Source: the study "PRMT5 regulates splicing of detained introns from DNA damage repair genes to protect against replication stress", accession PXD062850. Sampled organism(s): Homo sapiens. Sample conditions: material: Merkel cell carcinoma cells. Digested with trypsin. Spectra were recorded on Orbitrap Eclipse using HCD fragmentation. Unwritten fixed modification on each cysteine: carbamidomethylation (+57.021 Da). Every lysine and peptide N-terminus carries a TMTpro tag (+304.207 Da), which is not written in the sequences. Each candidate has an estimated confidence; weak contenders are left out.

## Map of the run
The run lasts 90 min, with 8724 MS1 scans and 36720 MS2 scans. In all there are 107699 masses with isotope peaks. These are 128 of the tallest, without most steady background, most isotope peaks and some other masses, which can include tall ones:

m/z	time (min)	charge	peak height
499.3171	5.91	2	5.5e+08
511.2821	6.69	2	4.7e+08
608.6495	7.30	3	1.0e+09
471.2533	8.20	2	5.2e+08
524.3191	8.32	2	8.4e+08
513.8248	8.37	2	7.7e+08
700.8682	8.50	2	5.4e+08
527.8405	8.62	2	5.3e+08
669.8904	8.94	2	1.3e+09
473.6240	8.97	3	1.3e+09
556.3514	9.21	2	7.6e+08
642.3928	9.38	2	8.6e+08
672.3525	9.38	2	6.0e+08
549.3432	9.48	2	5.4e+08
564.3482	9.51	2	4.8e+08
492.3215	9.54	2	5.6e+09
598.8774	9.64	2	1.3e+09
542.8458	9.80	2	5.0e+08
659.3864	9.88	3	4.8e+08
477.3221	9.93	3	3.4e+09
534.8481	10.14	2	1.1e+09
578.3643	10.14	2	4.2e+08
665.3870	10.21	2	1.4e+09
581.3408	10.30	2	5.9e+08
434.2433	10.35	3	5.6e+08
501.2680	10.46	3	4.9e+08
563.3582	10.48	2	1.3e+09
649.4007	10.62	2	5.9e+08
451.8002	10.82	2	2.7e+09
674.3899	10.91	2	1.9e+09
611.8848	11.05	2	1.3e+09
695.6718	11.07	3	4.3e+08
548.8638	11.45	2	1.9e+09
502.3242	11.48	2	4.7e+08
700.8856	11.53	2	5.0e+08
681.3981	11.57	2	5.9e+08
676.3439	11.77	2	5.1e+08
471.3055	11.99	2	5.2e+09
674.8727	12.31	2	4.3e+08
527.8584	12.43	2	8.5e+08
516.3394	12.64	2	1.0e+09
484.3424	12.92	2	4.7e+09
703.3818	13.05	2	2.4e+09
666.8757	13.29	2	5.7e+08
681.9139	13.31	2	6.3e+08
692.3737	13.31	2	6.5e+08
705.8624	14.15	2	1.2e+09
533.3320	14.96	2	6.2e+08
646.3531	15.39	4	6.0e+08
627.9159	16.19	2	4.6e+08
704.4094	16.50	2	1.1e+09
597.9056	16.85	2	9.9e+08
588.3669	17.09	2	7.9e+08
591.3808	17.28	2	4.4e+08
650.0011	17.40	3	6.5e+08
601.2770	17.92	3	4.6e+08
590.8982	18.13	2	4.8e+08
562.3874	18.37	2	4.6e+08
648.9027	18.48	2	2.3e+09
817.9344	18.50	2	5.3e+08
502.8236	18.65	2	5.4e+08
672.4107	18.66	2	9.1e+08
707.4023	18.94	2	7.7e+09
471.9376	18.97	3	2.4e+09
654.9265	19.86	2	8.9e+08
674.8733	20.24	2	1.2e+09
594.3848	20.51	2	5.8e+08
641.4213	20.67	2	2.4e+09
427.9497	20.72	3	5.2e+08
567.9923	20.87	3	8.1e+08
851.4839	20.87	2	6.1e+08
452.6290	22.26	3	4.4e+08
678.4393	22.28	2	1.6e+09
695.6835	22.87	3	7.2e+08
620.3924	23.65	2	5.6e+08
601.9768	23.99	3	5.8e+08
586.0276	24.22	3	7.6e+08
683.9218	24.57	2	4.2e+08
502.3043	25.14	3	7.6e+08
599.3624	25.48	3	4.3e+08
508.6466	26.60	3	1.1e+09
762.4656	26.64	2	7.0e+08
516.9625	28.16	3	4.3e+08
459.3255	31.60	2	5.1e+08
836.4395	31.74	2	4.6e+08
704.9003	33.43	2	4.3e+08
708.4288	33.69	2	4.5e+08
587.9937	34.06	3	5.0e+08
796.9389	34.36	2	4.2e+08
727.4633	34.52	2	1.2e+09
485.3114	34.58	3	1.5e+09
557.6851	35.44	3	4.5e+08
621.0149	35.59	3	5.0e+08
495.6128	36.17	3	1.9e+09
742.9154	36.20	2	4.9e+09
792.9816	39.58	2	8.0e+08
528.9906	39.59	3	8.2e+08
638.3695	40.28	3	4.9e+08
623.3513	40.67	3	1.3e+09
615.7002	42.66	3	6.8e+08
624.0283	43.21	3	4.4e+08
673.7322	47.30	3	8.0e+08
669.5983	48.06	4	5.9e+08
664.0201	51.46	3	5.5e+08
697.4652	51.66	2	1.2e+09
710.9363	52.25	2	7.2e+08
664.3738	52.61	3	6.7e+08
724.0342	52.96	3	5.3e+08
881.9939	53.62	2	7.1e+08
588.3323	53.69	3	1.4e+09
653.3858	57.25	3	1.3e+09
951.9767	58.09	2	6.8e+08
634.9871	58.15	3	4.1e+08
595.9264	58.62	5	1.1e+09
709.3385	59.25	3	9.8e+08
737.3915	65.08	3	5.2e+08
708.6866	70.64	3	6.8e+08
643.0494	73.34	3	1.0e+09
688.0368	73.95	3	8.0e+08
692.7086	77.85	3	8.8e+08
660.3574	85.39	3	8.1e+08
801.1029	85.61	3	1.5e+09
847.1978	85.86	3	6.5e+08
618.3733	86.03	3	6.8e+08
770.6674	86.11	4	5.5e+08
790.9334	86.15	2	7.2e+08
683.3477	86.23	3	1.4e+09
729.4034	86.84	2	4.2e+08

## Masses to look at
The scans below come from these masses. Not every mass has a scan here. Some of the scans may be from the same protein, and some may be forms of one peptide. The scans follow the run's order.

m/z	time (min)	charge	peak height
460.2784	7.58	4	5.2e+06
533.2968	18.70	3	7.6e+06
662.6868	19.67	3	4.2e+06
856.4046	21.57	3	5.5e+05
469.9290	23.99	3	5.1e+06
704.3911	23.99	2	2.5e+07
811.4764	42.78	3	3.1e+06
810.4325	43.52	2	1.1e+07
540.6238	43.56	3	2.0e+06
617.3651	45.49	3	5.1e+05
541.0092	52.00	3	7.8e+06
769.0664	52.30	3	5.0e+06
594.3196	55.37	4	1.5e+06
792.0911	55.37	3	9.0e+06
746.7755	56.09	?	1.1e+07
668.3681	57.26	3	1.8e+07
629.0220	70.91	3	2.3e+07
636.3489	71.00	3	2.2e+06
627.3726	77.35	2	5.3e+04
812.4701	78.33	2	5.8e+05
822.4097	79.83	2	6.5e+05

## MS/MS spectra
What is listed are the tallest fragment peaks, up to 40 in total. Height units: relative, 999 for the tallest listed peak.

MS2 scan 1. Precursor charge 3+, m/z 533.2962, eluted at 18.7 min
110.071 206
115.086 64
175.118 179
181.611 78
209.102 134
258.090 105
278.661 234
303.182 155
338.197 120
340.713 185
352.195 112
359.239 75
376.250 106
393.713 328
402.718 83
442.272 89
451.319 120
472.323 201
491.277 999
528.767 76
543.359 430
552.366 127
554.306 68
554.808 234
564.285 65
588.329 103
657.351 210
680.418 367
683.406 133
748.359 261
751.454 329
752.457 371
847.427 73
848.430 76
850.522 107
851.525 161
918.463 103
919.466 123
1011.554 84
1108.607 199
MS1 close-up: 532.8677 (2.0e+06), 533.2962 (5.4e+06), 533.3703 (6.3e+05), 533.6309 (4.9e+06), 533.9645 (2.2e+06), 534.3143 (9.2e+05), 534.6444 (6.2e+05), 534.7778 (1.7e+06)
Top candidate: ADPCVAHALALR
Confidence: 0.99
From: Leukocyte receptor cluster member 8 (LENG8, Q96PV6)
Annotation:
175.12 y1 +R
359.24 y3 +AL
472.32 y4 +L
543.36 y5 +A
680.42 y6 +H
340.71 y6 2+
751.45 y7 +A
850.52 y8 +V
554.31 y10 2+ +PC
376.25 b1 +A
491.28 b2 +D
588.33 b3 +P
748.36 b4 +C
847.43 b5 +V
918.46 b6 +A
209.10 int AH
258.09 int PC
110.07 immonium H
848.43 b5 13C

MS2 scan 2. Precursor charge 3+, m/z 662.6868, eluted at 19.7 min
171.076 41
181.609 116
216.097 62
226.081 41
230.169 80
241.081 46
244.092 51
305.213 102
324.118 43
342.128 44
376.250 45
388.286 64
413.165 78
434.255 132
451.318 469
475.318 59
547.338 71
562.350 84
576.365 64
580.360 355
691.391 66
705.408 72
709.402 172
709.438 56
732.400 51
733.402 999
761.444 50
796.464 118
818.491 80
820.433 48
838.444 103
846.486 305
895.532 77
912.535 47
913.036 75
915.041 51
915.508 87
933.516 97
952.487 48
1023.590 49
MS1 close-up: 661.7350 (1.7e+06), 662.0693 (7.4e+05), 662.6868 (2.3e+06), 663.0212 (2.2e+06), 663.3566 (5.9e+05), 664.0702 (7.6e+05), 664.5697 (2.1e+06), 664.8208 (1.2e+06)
Top candidate: ELDAISTNEEEK
Confidence: 0.99
From: DNA primase small subunit (PRIM1, P49642)
Annotation:
451.32 y1 +K
580.36 y2 +E
709.40 y3 +E
838.44 y4 +E
952.49 y5 +N
434.26 b1 +E
547.34 b2 +L
733.40 b4 +DA
846.49 b5 +I
933.52 b6 +S
562.35 y2-H2O
691.39 y3-H2O
820.43 y4-H2O
915.51 b6-H2O
705.41 a4
818.49 a5
216.10 int TN
226.08 int NE-H2O
244.09 int NE
305.21 intact tag

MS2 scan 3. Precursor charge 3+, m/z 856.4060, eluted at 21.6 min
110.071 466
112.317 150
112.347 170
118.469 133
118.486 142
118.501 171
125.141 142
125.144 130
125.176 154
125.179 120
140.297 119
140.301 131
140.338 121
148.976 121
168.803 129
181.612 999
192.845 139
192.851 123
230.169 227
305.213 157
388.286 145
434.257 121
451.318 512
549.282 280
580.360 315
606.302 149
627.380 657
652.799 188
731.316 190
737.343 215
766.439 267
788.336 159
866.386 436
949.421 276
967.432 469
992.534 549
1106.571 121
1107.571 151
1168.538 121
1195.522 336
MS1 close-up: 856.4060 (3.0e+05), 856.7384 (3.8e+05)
Top candidate: EN[Deamidated]GMETPMHENPEWEK
Confidence: 0.99
From: Leukocyte receptor cluster member 8 (LENG8, Q96PV6)
Annotation:
451.32 y1 +K
580.36 y2 +E
766.44 y3 +W
992.53 y5 +PE
1106.57 y6 +N
434.26 b1 +E
549.28 b2 +N[Deamidated]
606.30 b3 +G
737.34 b4 +M
866.39 b5 +E
967.43 b6 +T
1195.52 b8 +PM
731.32 b10 2+ +HE
788.34 b11 2+ +N
949.42 b6-H2O
110.07 immonium H
305.21 intact tag
1107.57 y6 13C

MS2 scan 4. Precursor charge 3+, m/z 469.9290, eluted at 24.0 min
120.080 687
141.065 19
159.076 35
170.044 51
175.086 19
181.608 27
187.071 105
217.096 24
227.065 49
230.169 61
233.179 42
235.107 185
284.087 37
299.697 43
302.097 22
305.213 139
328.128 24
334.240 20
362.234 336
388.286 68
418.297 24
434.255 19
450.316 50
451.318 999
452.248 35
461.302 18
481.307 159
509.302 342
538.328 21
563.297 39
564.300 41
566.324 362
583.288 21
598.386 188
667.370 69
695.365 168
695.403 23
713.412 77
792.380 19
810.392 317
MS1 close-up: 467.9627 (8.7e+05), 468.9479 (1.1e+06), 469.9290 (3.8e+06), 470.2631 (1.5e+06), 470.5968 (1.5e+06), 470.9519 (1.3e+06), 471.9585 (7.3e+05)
Top candidate: GFGEDFK
Confidence: 0.99
From: Beta-hexosaminidase subunit alpha (HEXA, P06865)
Annotation:
451.32 y1 +K
598.39 y2 +F
299.70 y2 2+
713.41 y3 +D
362.23 b1 +G
509.30 b2 +F
566.32 b3 +G
695.37 b4 +E
810.39 b5 +D
695.40 y3-H2O
792.38 b5-H2O
334.24 a1
481.31 a2
538.33 a3
667.37 a4
159.08 int GE-CO
187.07 int GE
284.09 int GED-H2O
302.10 int GED
120.08 immonium F
305.21 intact tag

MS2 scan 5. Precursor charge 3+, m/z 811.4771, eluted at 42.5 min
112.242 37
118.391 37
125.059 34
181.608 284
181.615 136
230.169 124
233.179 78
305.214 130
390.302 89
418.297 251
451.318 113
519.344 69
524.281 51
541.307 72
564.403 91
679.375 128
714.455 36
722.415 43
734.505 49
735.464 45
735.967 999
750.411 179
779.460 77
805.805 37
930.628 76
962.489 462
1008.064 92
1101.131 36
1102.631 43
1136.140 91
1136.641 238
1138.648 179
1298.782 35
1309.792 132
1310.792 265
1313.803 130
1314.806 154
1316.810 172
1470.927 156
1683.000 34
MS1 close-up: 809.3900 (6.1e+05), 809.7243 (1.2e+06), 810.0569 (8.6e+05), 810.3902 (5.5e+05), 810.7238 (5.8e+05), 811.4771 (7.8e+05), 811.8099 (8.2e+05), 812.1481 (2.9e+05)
Top candidate: LTCAPDPSTVRPVAVLK
Confidence: 0.99
From: Leukocyte receptor cluster member 8 (LENG8, Q96PV6)
Annotation:
451.32 y1 +K
564.40 y2 +L
734.51 y4 +AV
930.63 y6 +PV
1470.93 y11
735.97 y11 2+
1683.00 y13 +PD
1008.06 y16 2+ +TCA
418.30 b1 +L
519.34 b2 +T
679.38 b3 +C
750.41 b4 +A
962.49 b6 +PD
390.30 a1
722.42 a4
805.81 p-NH3 3+
541.31 int PSTVR
305.21 intact tag

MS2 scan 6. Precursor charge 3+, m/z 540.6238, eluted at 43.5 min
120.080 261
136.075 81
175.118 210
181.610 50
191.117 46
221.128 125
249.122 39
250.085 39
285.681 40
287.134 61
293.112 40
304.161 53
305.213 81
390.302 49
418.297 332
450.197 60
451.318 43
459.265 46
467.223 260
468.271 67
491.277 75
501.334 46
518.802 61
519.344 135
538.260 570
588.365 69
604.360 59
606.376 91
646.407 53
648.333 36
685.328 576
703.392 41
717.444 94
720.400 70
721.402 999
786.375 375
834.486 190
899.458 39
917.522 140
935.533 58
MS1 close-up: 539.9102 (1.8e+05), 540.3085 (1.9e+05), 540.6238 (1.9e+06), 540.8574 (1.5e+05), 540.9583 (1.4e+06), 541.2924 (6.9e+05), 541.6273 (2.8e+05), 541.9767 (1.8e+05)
Top candidate: LTSDLTFAYER
Confidence: 0.99
From: Beta-hexosaminidase subunit alpha (HEXA, P06865)
Annotation:
175.12 y1 +R
304.16 y2 +E
467.22 y3 +Y
538.26 y4 +A
685.33 y5 +F
786.38 y6 +T
899.46 y7 +L
418.30 b1 +L
519.34 b2 +T
606.38 b3 +S
721.40 b4 +D
834.49 b5 +L
935.53 b6 +T
287.13 y2-NH3
450.20 y3-NH3
501.33 b2-H2O
588.37 b3-H2O
703.39 b4-H2O
917.52 b6-H2O
390.30 a1
221.13 int TF-CO
249.12 int TF
293.11 int YE
120.08 immonium F
136.08 immonium Y
305.21 intact tag

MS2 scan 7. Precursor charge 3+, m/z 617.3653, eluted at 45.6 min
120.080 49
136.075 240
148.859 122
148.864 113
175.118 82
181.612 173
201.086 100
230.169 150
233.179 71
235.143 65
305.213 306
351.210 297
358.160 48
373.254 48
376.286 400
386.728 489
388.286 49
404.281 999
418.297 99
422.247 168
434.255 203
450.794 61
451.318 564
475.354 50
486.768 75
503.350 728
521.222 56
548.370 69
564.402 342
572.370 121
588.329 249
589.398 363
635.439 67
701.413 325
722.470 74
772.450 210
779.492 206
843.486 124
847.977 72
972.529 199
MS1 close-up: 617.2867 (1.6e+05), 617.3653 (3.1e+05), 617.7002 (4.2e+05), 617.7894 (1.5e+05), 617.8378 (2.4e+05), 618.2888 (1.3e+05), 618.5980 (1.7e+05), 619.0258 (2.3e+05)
Top candidate: EPGLAAEVGSALK
Confidence: 0.99
From: Paraneoplastic antigen-like protein 8A (PNMA8A, Q86V59)
Annotation:
451.32 y1 +K
564.40 y2 +L
635.44 y3 +A
722.47 y4 +S
779.49 y5 +G
434.26 b1 +E
588.33 b3 +PG
701.41 b4 +L
772.45 b5 +A
843.49 b6 +A
972.53 b7 +E
305.21 intact tag

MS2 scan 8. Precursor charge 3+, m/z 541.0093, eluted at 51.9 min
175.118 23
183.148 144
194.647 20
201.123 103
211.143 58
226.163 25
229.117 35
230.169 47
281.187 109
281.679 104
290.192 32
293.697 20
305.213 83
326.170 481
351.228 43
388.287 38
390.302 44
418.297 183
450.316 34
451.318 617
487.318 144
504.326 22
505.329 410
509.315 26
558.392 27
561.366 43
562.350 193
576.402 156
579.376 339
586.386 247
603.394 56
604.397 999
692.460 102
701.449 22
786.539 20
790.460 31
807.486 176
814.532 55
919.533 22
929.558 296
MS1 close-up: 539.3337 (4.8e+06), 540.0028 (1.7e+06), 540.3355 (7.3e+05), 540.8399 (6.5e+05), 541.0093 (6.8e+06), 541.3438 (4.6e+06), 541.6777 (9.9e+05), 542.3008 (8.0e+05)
Top candidate: ISVPIDLQK
Confidence: 0.99
From: DNA primase small subunit (PRIM1, P49642)
Annotation:
451.32 y1 +K
226.16 y1 2+
579.38 y2 +Q
290.19 y2 2+
692.46 y3 +L
807.49 y4 +D
509.32 y6 2+ +PI
418.30 b1 +I
505.33 b2 +S
604.40 b3 +V
701.45 b4 +P
814.53 b5 +I
929.56 b6 +D
561.37 y2-H2O
562.35 y2-NH3
281.68 y2-NH3 2+
790.46 y4-NH3
487.32 b2-H2O
586.39 b3-H2O
390.30 a1
576.40 a3
786.54 a5
183.15 int PI-CO
201.12 int ID-CO
211.14 int PI
229.12 int ID
326.17 int PID
305.21 intact tag

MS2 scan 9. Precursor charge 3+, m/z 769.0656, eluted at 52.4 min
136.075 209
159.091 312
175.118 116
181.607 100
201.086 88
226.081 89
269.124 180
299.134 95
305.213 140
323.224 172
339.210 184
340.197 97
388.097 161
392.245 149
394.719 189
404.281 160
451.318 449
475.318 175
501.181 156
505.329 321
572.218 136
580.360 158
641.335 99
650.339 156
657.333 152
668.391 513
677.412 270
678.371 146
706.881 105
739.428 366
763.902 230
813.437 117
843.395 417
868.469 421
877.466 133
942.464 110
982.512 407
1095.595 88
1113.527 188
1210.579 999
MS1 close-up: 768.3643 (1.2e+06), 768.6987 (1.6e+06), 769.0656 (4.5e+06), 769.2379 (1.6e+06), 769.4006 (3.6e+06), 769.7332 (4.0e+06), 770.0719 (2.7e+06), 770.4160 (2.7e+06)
Top candidate: SLYAENLPGNVGEFTAYR
Confidence: 0.99
From: Leukocyte receptor cluster member 8 (LENG8, Q96PV6)
Annotation:
175.12 y1 +R
657.33 y5
843.40 y7 +GE
942.46 y8 +V
1113.53 y10 +GN
1210.58 y11 +P
392.25 b1 +S
505.33 b2 +L
668.39 b3 +Y
739.43 b4 +A
868.47 b5 +E
982.51 b6 +N
1095.60 b7 +L
201.09 int AE
269.12 int PGN
136.08 immonium Y
305.21 intact tag

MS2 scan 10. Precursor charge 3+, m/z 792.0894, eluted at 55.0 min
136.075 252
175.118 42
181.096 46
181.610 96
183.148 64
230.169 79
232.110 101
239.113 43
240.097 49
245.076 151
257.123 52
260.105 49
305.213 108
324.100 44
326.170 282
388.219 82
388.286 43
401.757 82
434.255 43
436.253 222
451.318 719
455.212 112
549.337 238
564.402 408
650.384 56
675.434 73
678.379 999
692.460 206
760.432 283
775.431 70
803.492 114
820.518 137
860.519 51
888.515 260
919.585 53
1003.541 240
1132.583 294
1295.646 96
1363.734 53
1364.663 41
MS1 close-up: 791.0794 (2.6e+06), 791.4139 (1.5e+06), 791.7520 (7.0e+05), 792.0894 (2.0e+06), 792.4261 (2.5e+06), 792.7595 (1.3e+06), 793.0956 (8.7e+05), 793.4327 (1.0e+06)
Top candidate: MIEPIDEYCVQQLK
Confidence: 0.99
From: Heat shock protein HSP 90-alpha (HSP90AA1, P07900)
Annotation:
451.32 y1 +K
564.40 y2 +L
692.46 y3 +Q
820.52 y4 +Q
919.59 y5 +V
436.25 b1 +M
549.34 b2 +I
678.38 b3 +E
775.43 b4 +P
888.52 b5 +I
1003.54 b6 +D
1132.58 b7 +E
1295.65 b8 +Y
675.43 y3-NH3
803.49 y4-NH3
650.38 a3
860.52 a5
232.11 int CV-CO
245.08 int DE
257.12 int QQ
260.11 int CV
324.10 int YC
326.17 int PID
455.21 int EPID
136.08 immonium Y
305.21 intact tag

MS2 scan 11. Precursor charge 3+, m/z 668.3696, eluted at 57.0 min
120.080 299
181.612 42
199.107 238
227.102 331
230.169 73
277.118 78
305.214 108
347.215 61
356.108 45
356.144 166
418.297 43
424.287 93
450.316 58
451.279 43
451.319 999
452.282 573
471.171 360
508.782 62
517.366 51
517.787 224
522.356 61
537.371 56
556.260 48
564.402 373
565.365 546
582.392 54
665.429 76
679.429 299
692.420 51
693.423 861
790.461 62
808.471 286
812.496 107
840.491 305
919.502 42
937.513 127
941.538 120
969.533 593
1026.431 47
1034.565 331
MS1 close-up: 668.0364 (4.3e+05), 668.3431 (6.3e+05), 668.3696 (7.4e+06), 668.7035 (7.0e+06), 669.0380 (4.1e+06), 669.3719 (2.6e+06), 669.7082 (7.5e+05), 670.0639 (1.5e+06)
Top candidate: FIQFEPEEDIK
Confidence: 0.99
From: Ufm1-specific protease 2 (UFSP2, Q9NUQ7)
Annotation:
451.32 y1 +K
564.40 y2 +I
679.43 y3 +D
808.47 y4 +E
937.51 y5 +E
1034.57 y6 +P
517.79 y6 2+
452.28 b1 +F
565.37 b2 +I
693.42 b3 +Q
840.49 b4 +F
969.53 b5 +E
790.46 y4-H2O
919.50 y5-H2O
508.78 y6-H2O 2+
424.29 a1
537.37 a2
665.43 a3
812.50 a4
941.54 a5
199.11 int EP-CO
227.10 int EP
277.12 int FE
356.14 int EPE
471.17 int PEED
120.08 immonium F
305.21 intact tag

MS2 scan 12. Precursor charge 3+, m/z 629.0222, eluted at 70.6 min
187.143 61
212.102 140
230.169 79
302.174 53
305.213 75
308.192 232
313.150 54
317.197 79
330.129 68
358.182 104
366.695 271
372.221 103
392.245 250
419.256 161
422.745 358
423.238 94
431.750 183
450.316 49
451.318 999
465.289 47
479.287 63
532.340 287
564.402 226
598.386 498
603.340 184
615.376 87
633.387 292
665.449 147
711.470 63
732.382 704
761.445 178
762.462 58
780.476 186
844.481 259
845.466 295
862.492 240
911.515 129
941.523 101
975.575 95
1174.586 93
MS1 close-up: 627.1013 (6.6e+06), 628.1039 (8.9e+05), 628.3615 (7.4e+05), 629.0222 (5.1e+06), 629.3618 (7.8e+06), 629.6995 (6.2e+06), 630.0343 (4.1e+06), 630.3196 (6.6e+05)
Top candidate: SPNELVDDLFK
Confidence: 0.99
From: NSFL1 cofactor p47 (NSFL1C, Q9UNZ2)
Annotation:
451.32 y1 +K
598.39 y2 +F
711.47 y3 +L
941.52 y5 +DD
392.25 b1 +S
603.34 b3 +PN
732.38 b4 +E
845.47 b5 +L
1174.59 b8 +VDD
212.10 int PN
330.13 int VDD
305.21 intact tag
Looks chimeric with: NITQTLMDTLK (3+, m/z 629.37): b2 532.34, y2 564.40, b3 633.39, y3 665.45, b4 761.45, y4 780.48, b5 862.49, y5 911.52, b6 975.58

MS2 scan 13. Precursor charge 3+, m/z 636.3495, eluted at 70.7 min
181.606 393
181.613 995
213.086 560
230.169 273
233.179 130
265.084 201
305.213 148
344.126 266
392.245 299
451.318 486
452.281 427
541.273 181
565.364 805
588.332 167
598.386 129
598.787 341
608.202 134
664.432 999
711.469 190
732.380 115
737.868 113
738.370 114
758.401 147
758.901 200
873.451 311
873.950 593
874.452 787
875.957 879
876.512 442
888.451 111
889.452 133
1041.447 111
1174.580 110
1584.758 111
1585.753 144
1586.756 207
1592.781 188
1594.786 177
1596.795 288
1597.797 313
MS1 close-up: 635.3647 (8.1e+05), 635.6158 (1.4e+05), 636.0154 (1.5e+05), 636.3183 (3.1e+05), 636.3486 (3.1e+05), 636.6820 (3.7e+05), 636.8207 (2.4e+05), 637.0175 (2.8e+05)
Top candidate: SPNELVDDLFK plus a sodium ion in place of a proton (+21.982 Da), site not determined
Confidence: 0.40
From: NSFL1 cofactor p47 (NSFL1C, Q9UNZ2), if the peptide is right
Annotation:
451.32 y1 +K
598.39 y2 +F
711.47 y3 +L
588.33 y7 2+
758.40 y10 2+ +PNE
392.25 b1 +S
732.38 b4 +PNE
305.21 intact tag
758.90 y10 2+ 13C

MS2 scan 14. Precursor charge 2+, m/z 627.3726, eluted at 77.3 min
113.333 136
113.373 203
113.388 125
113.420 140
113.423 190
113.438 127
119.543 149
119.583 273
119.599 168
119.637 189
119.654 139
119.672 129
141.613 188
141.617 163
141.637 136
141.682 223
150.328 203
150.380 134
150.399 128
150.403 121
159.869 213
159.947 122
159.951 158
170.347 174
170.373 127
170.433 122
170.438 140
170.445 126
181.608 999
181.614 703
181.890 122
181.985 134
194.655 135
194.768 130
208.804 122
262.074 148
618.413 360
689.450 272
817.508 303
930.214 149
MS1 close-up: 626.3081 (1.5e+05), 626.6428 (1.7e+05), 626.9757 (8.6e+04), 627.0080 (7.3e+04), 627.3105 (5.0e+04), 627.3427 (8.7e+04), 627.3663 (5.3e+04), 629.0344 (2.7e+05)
Top candidate: LSLAQLSAF
Confidence: 0.90
From: Leukocyte receptor cluster member 8 (LENG8, Q96PV6)
Annotation:
618.41 b3 +LSL
689.45 b4 +A
817.51 b5 +Q

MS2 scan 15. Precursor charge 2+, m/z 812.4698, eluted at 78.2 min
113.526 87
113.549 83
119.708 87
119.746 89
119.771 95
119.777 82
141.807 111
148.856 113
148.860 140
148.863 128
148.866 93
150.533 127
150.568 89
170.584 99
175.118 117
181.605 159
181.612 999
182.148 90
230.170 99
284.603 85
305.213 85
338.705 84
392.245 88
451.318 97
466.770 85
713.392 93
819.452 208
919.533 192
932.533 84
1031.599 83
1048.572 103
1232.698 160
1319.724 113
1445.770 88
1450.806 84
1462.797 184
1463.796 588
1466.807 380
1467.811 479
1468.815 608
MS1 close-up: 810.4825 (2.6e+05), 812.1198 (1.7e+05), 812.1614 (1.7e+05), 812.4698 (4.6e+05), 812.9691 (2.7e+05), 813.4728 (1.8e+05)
Top candidate: SALENIVFAVTR
Confidence: 0.99
From: All trans-polyprenyl-diphosphate synthase PDSS2 (PDSS2, Q86YH6)
Annotation:
175.12 y1 +R
919.53 y8
1048.57 y9 +E
1232.70 y11 +AL
392.25 b1 +S
819.45 b5
932.53 b6 +I
1031.60 b7 +V
305.21 intact tag

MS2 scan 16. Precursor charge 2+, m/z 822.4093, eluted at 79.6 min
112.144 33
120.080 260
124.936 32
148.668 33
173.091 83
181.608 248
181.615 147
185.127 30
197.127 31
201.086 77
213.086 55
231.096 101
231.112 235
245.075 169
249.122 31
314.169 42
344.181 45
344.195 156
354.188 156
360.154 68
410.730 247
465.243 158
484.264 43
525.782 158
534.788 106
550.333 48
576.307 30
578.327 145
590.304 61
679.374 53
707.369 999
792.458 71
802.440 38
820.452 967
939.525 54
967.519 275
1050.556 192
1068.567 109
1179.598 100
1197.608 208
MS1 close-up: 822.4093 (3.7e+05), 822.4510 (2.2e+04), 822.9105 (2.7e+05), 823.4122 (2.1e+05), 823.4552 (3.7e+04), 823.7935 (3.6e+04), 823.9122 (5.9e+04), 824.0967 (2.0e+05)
Top candidate: CLELFTELAED
Confidence: 0.99
From: Heat shock protein HSP 90-alpha (HSP90AA1, P07900)
Annotation:
465.24 b1 +C
578.33 b2 +L
707.37 b3 +E
820.45 b4 +L
967.52 b5 +F
1068.57 b6 +T
1197.61 b7 +E
245.08 y2-H2O
802.44 b4-H2O
1050.56 b6-H2O
550.33 a2
679.37 a3
792.46 a4
939.53 a5
173.09 int AE-CO
185.13 int LA
201.09 int AE
213.09 int TE-H2O
231.10 int TE
231.11 int FT-H2O
249.12 int FT
314.17 int ELA
344.18 int TEL
120.08 immonium F

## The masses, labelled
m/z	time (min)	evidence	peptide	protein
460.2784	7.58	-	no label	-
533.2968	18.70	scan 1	ADPCVAHALALR	LENG8
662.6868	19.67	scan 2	ELDAISTNEEEK	PRIM1
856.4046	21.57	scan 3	EN[Deamidated]GMETPMHENPEWEK	LENG8
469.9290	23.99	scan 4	GFGEDFK	HEXA
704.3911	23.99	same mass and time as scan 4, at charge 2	GFGEDFK	HEXA
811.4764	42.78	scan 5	LTCAPDPSTVRPVAVLK	LENG8
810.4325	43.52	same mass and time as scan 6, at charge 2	LTSDLTFAYER	HEXA
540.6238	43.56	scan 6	LTSDLTFAYER	HEXA
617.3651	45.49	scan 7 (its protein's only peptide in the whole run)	EPGLAAEVGSALK	PNMA8A (rests on one peptide)
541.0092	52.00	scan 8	ISVPIDLQK	PRIM1
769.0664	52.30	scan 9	SLYAENLPGNVGEFTAYR	LENG8
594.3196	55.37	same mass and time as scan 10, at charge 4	MIEPIDEYCVQQLK	HSP90AA1
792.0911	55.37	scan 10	MIEPIDEYCVQQLK	HSP90AA1
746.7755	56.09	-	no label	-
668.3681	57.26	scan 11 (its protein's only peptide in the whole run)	FIQFEPEEDIK	UFSP2 (rests on one peptide)
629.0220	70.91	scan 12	SPNELVDDLFK	NSFL1C
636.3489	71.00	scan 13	SPNELVDDLFK plus a sodium ion in place of a proton (+21.982 Da), site not determined (only a guess)	NSFL1C, if the peptide is right
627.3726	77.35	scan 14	LSLAQLSAF	LENG8
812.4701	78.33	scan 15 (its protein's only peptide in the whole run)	SALENIVFAVTR	PDSS2 (rests on one peptide)
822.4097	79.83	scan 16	CLELFTELAED	HSP90AA1

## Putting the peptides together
- Scans 1, 3, 5, 9 and 14: 5 peptides of Leukocyte receptor cluster member 8 (LENG8, Q96PV6). These scans cover residues 26-41, 564-580, 649-666, 692-703 and 792-800 of its 800 residues.
- Scans 2 and 8: 2 peptides of DNA primase small subunit (PRIM1, P49642). These scans cover residues 330-338 and 356-367 of its 420 residues.
- Scans 4 and 6: 2 peptides of Beta-hexosaminidase subunit alpha (HEXA, P06865). These scans cover residues 343-349 and 489-499 of its 529 residues.
- Scans 10 and 16: 2 peptides of Heat shock protein HSP 90-alpha (HSP90AA1, P07900). These scans cover residues 420-430 and 521-534 of its 732 residues.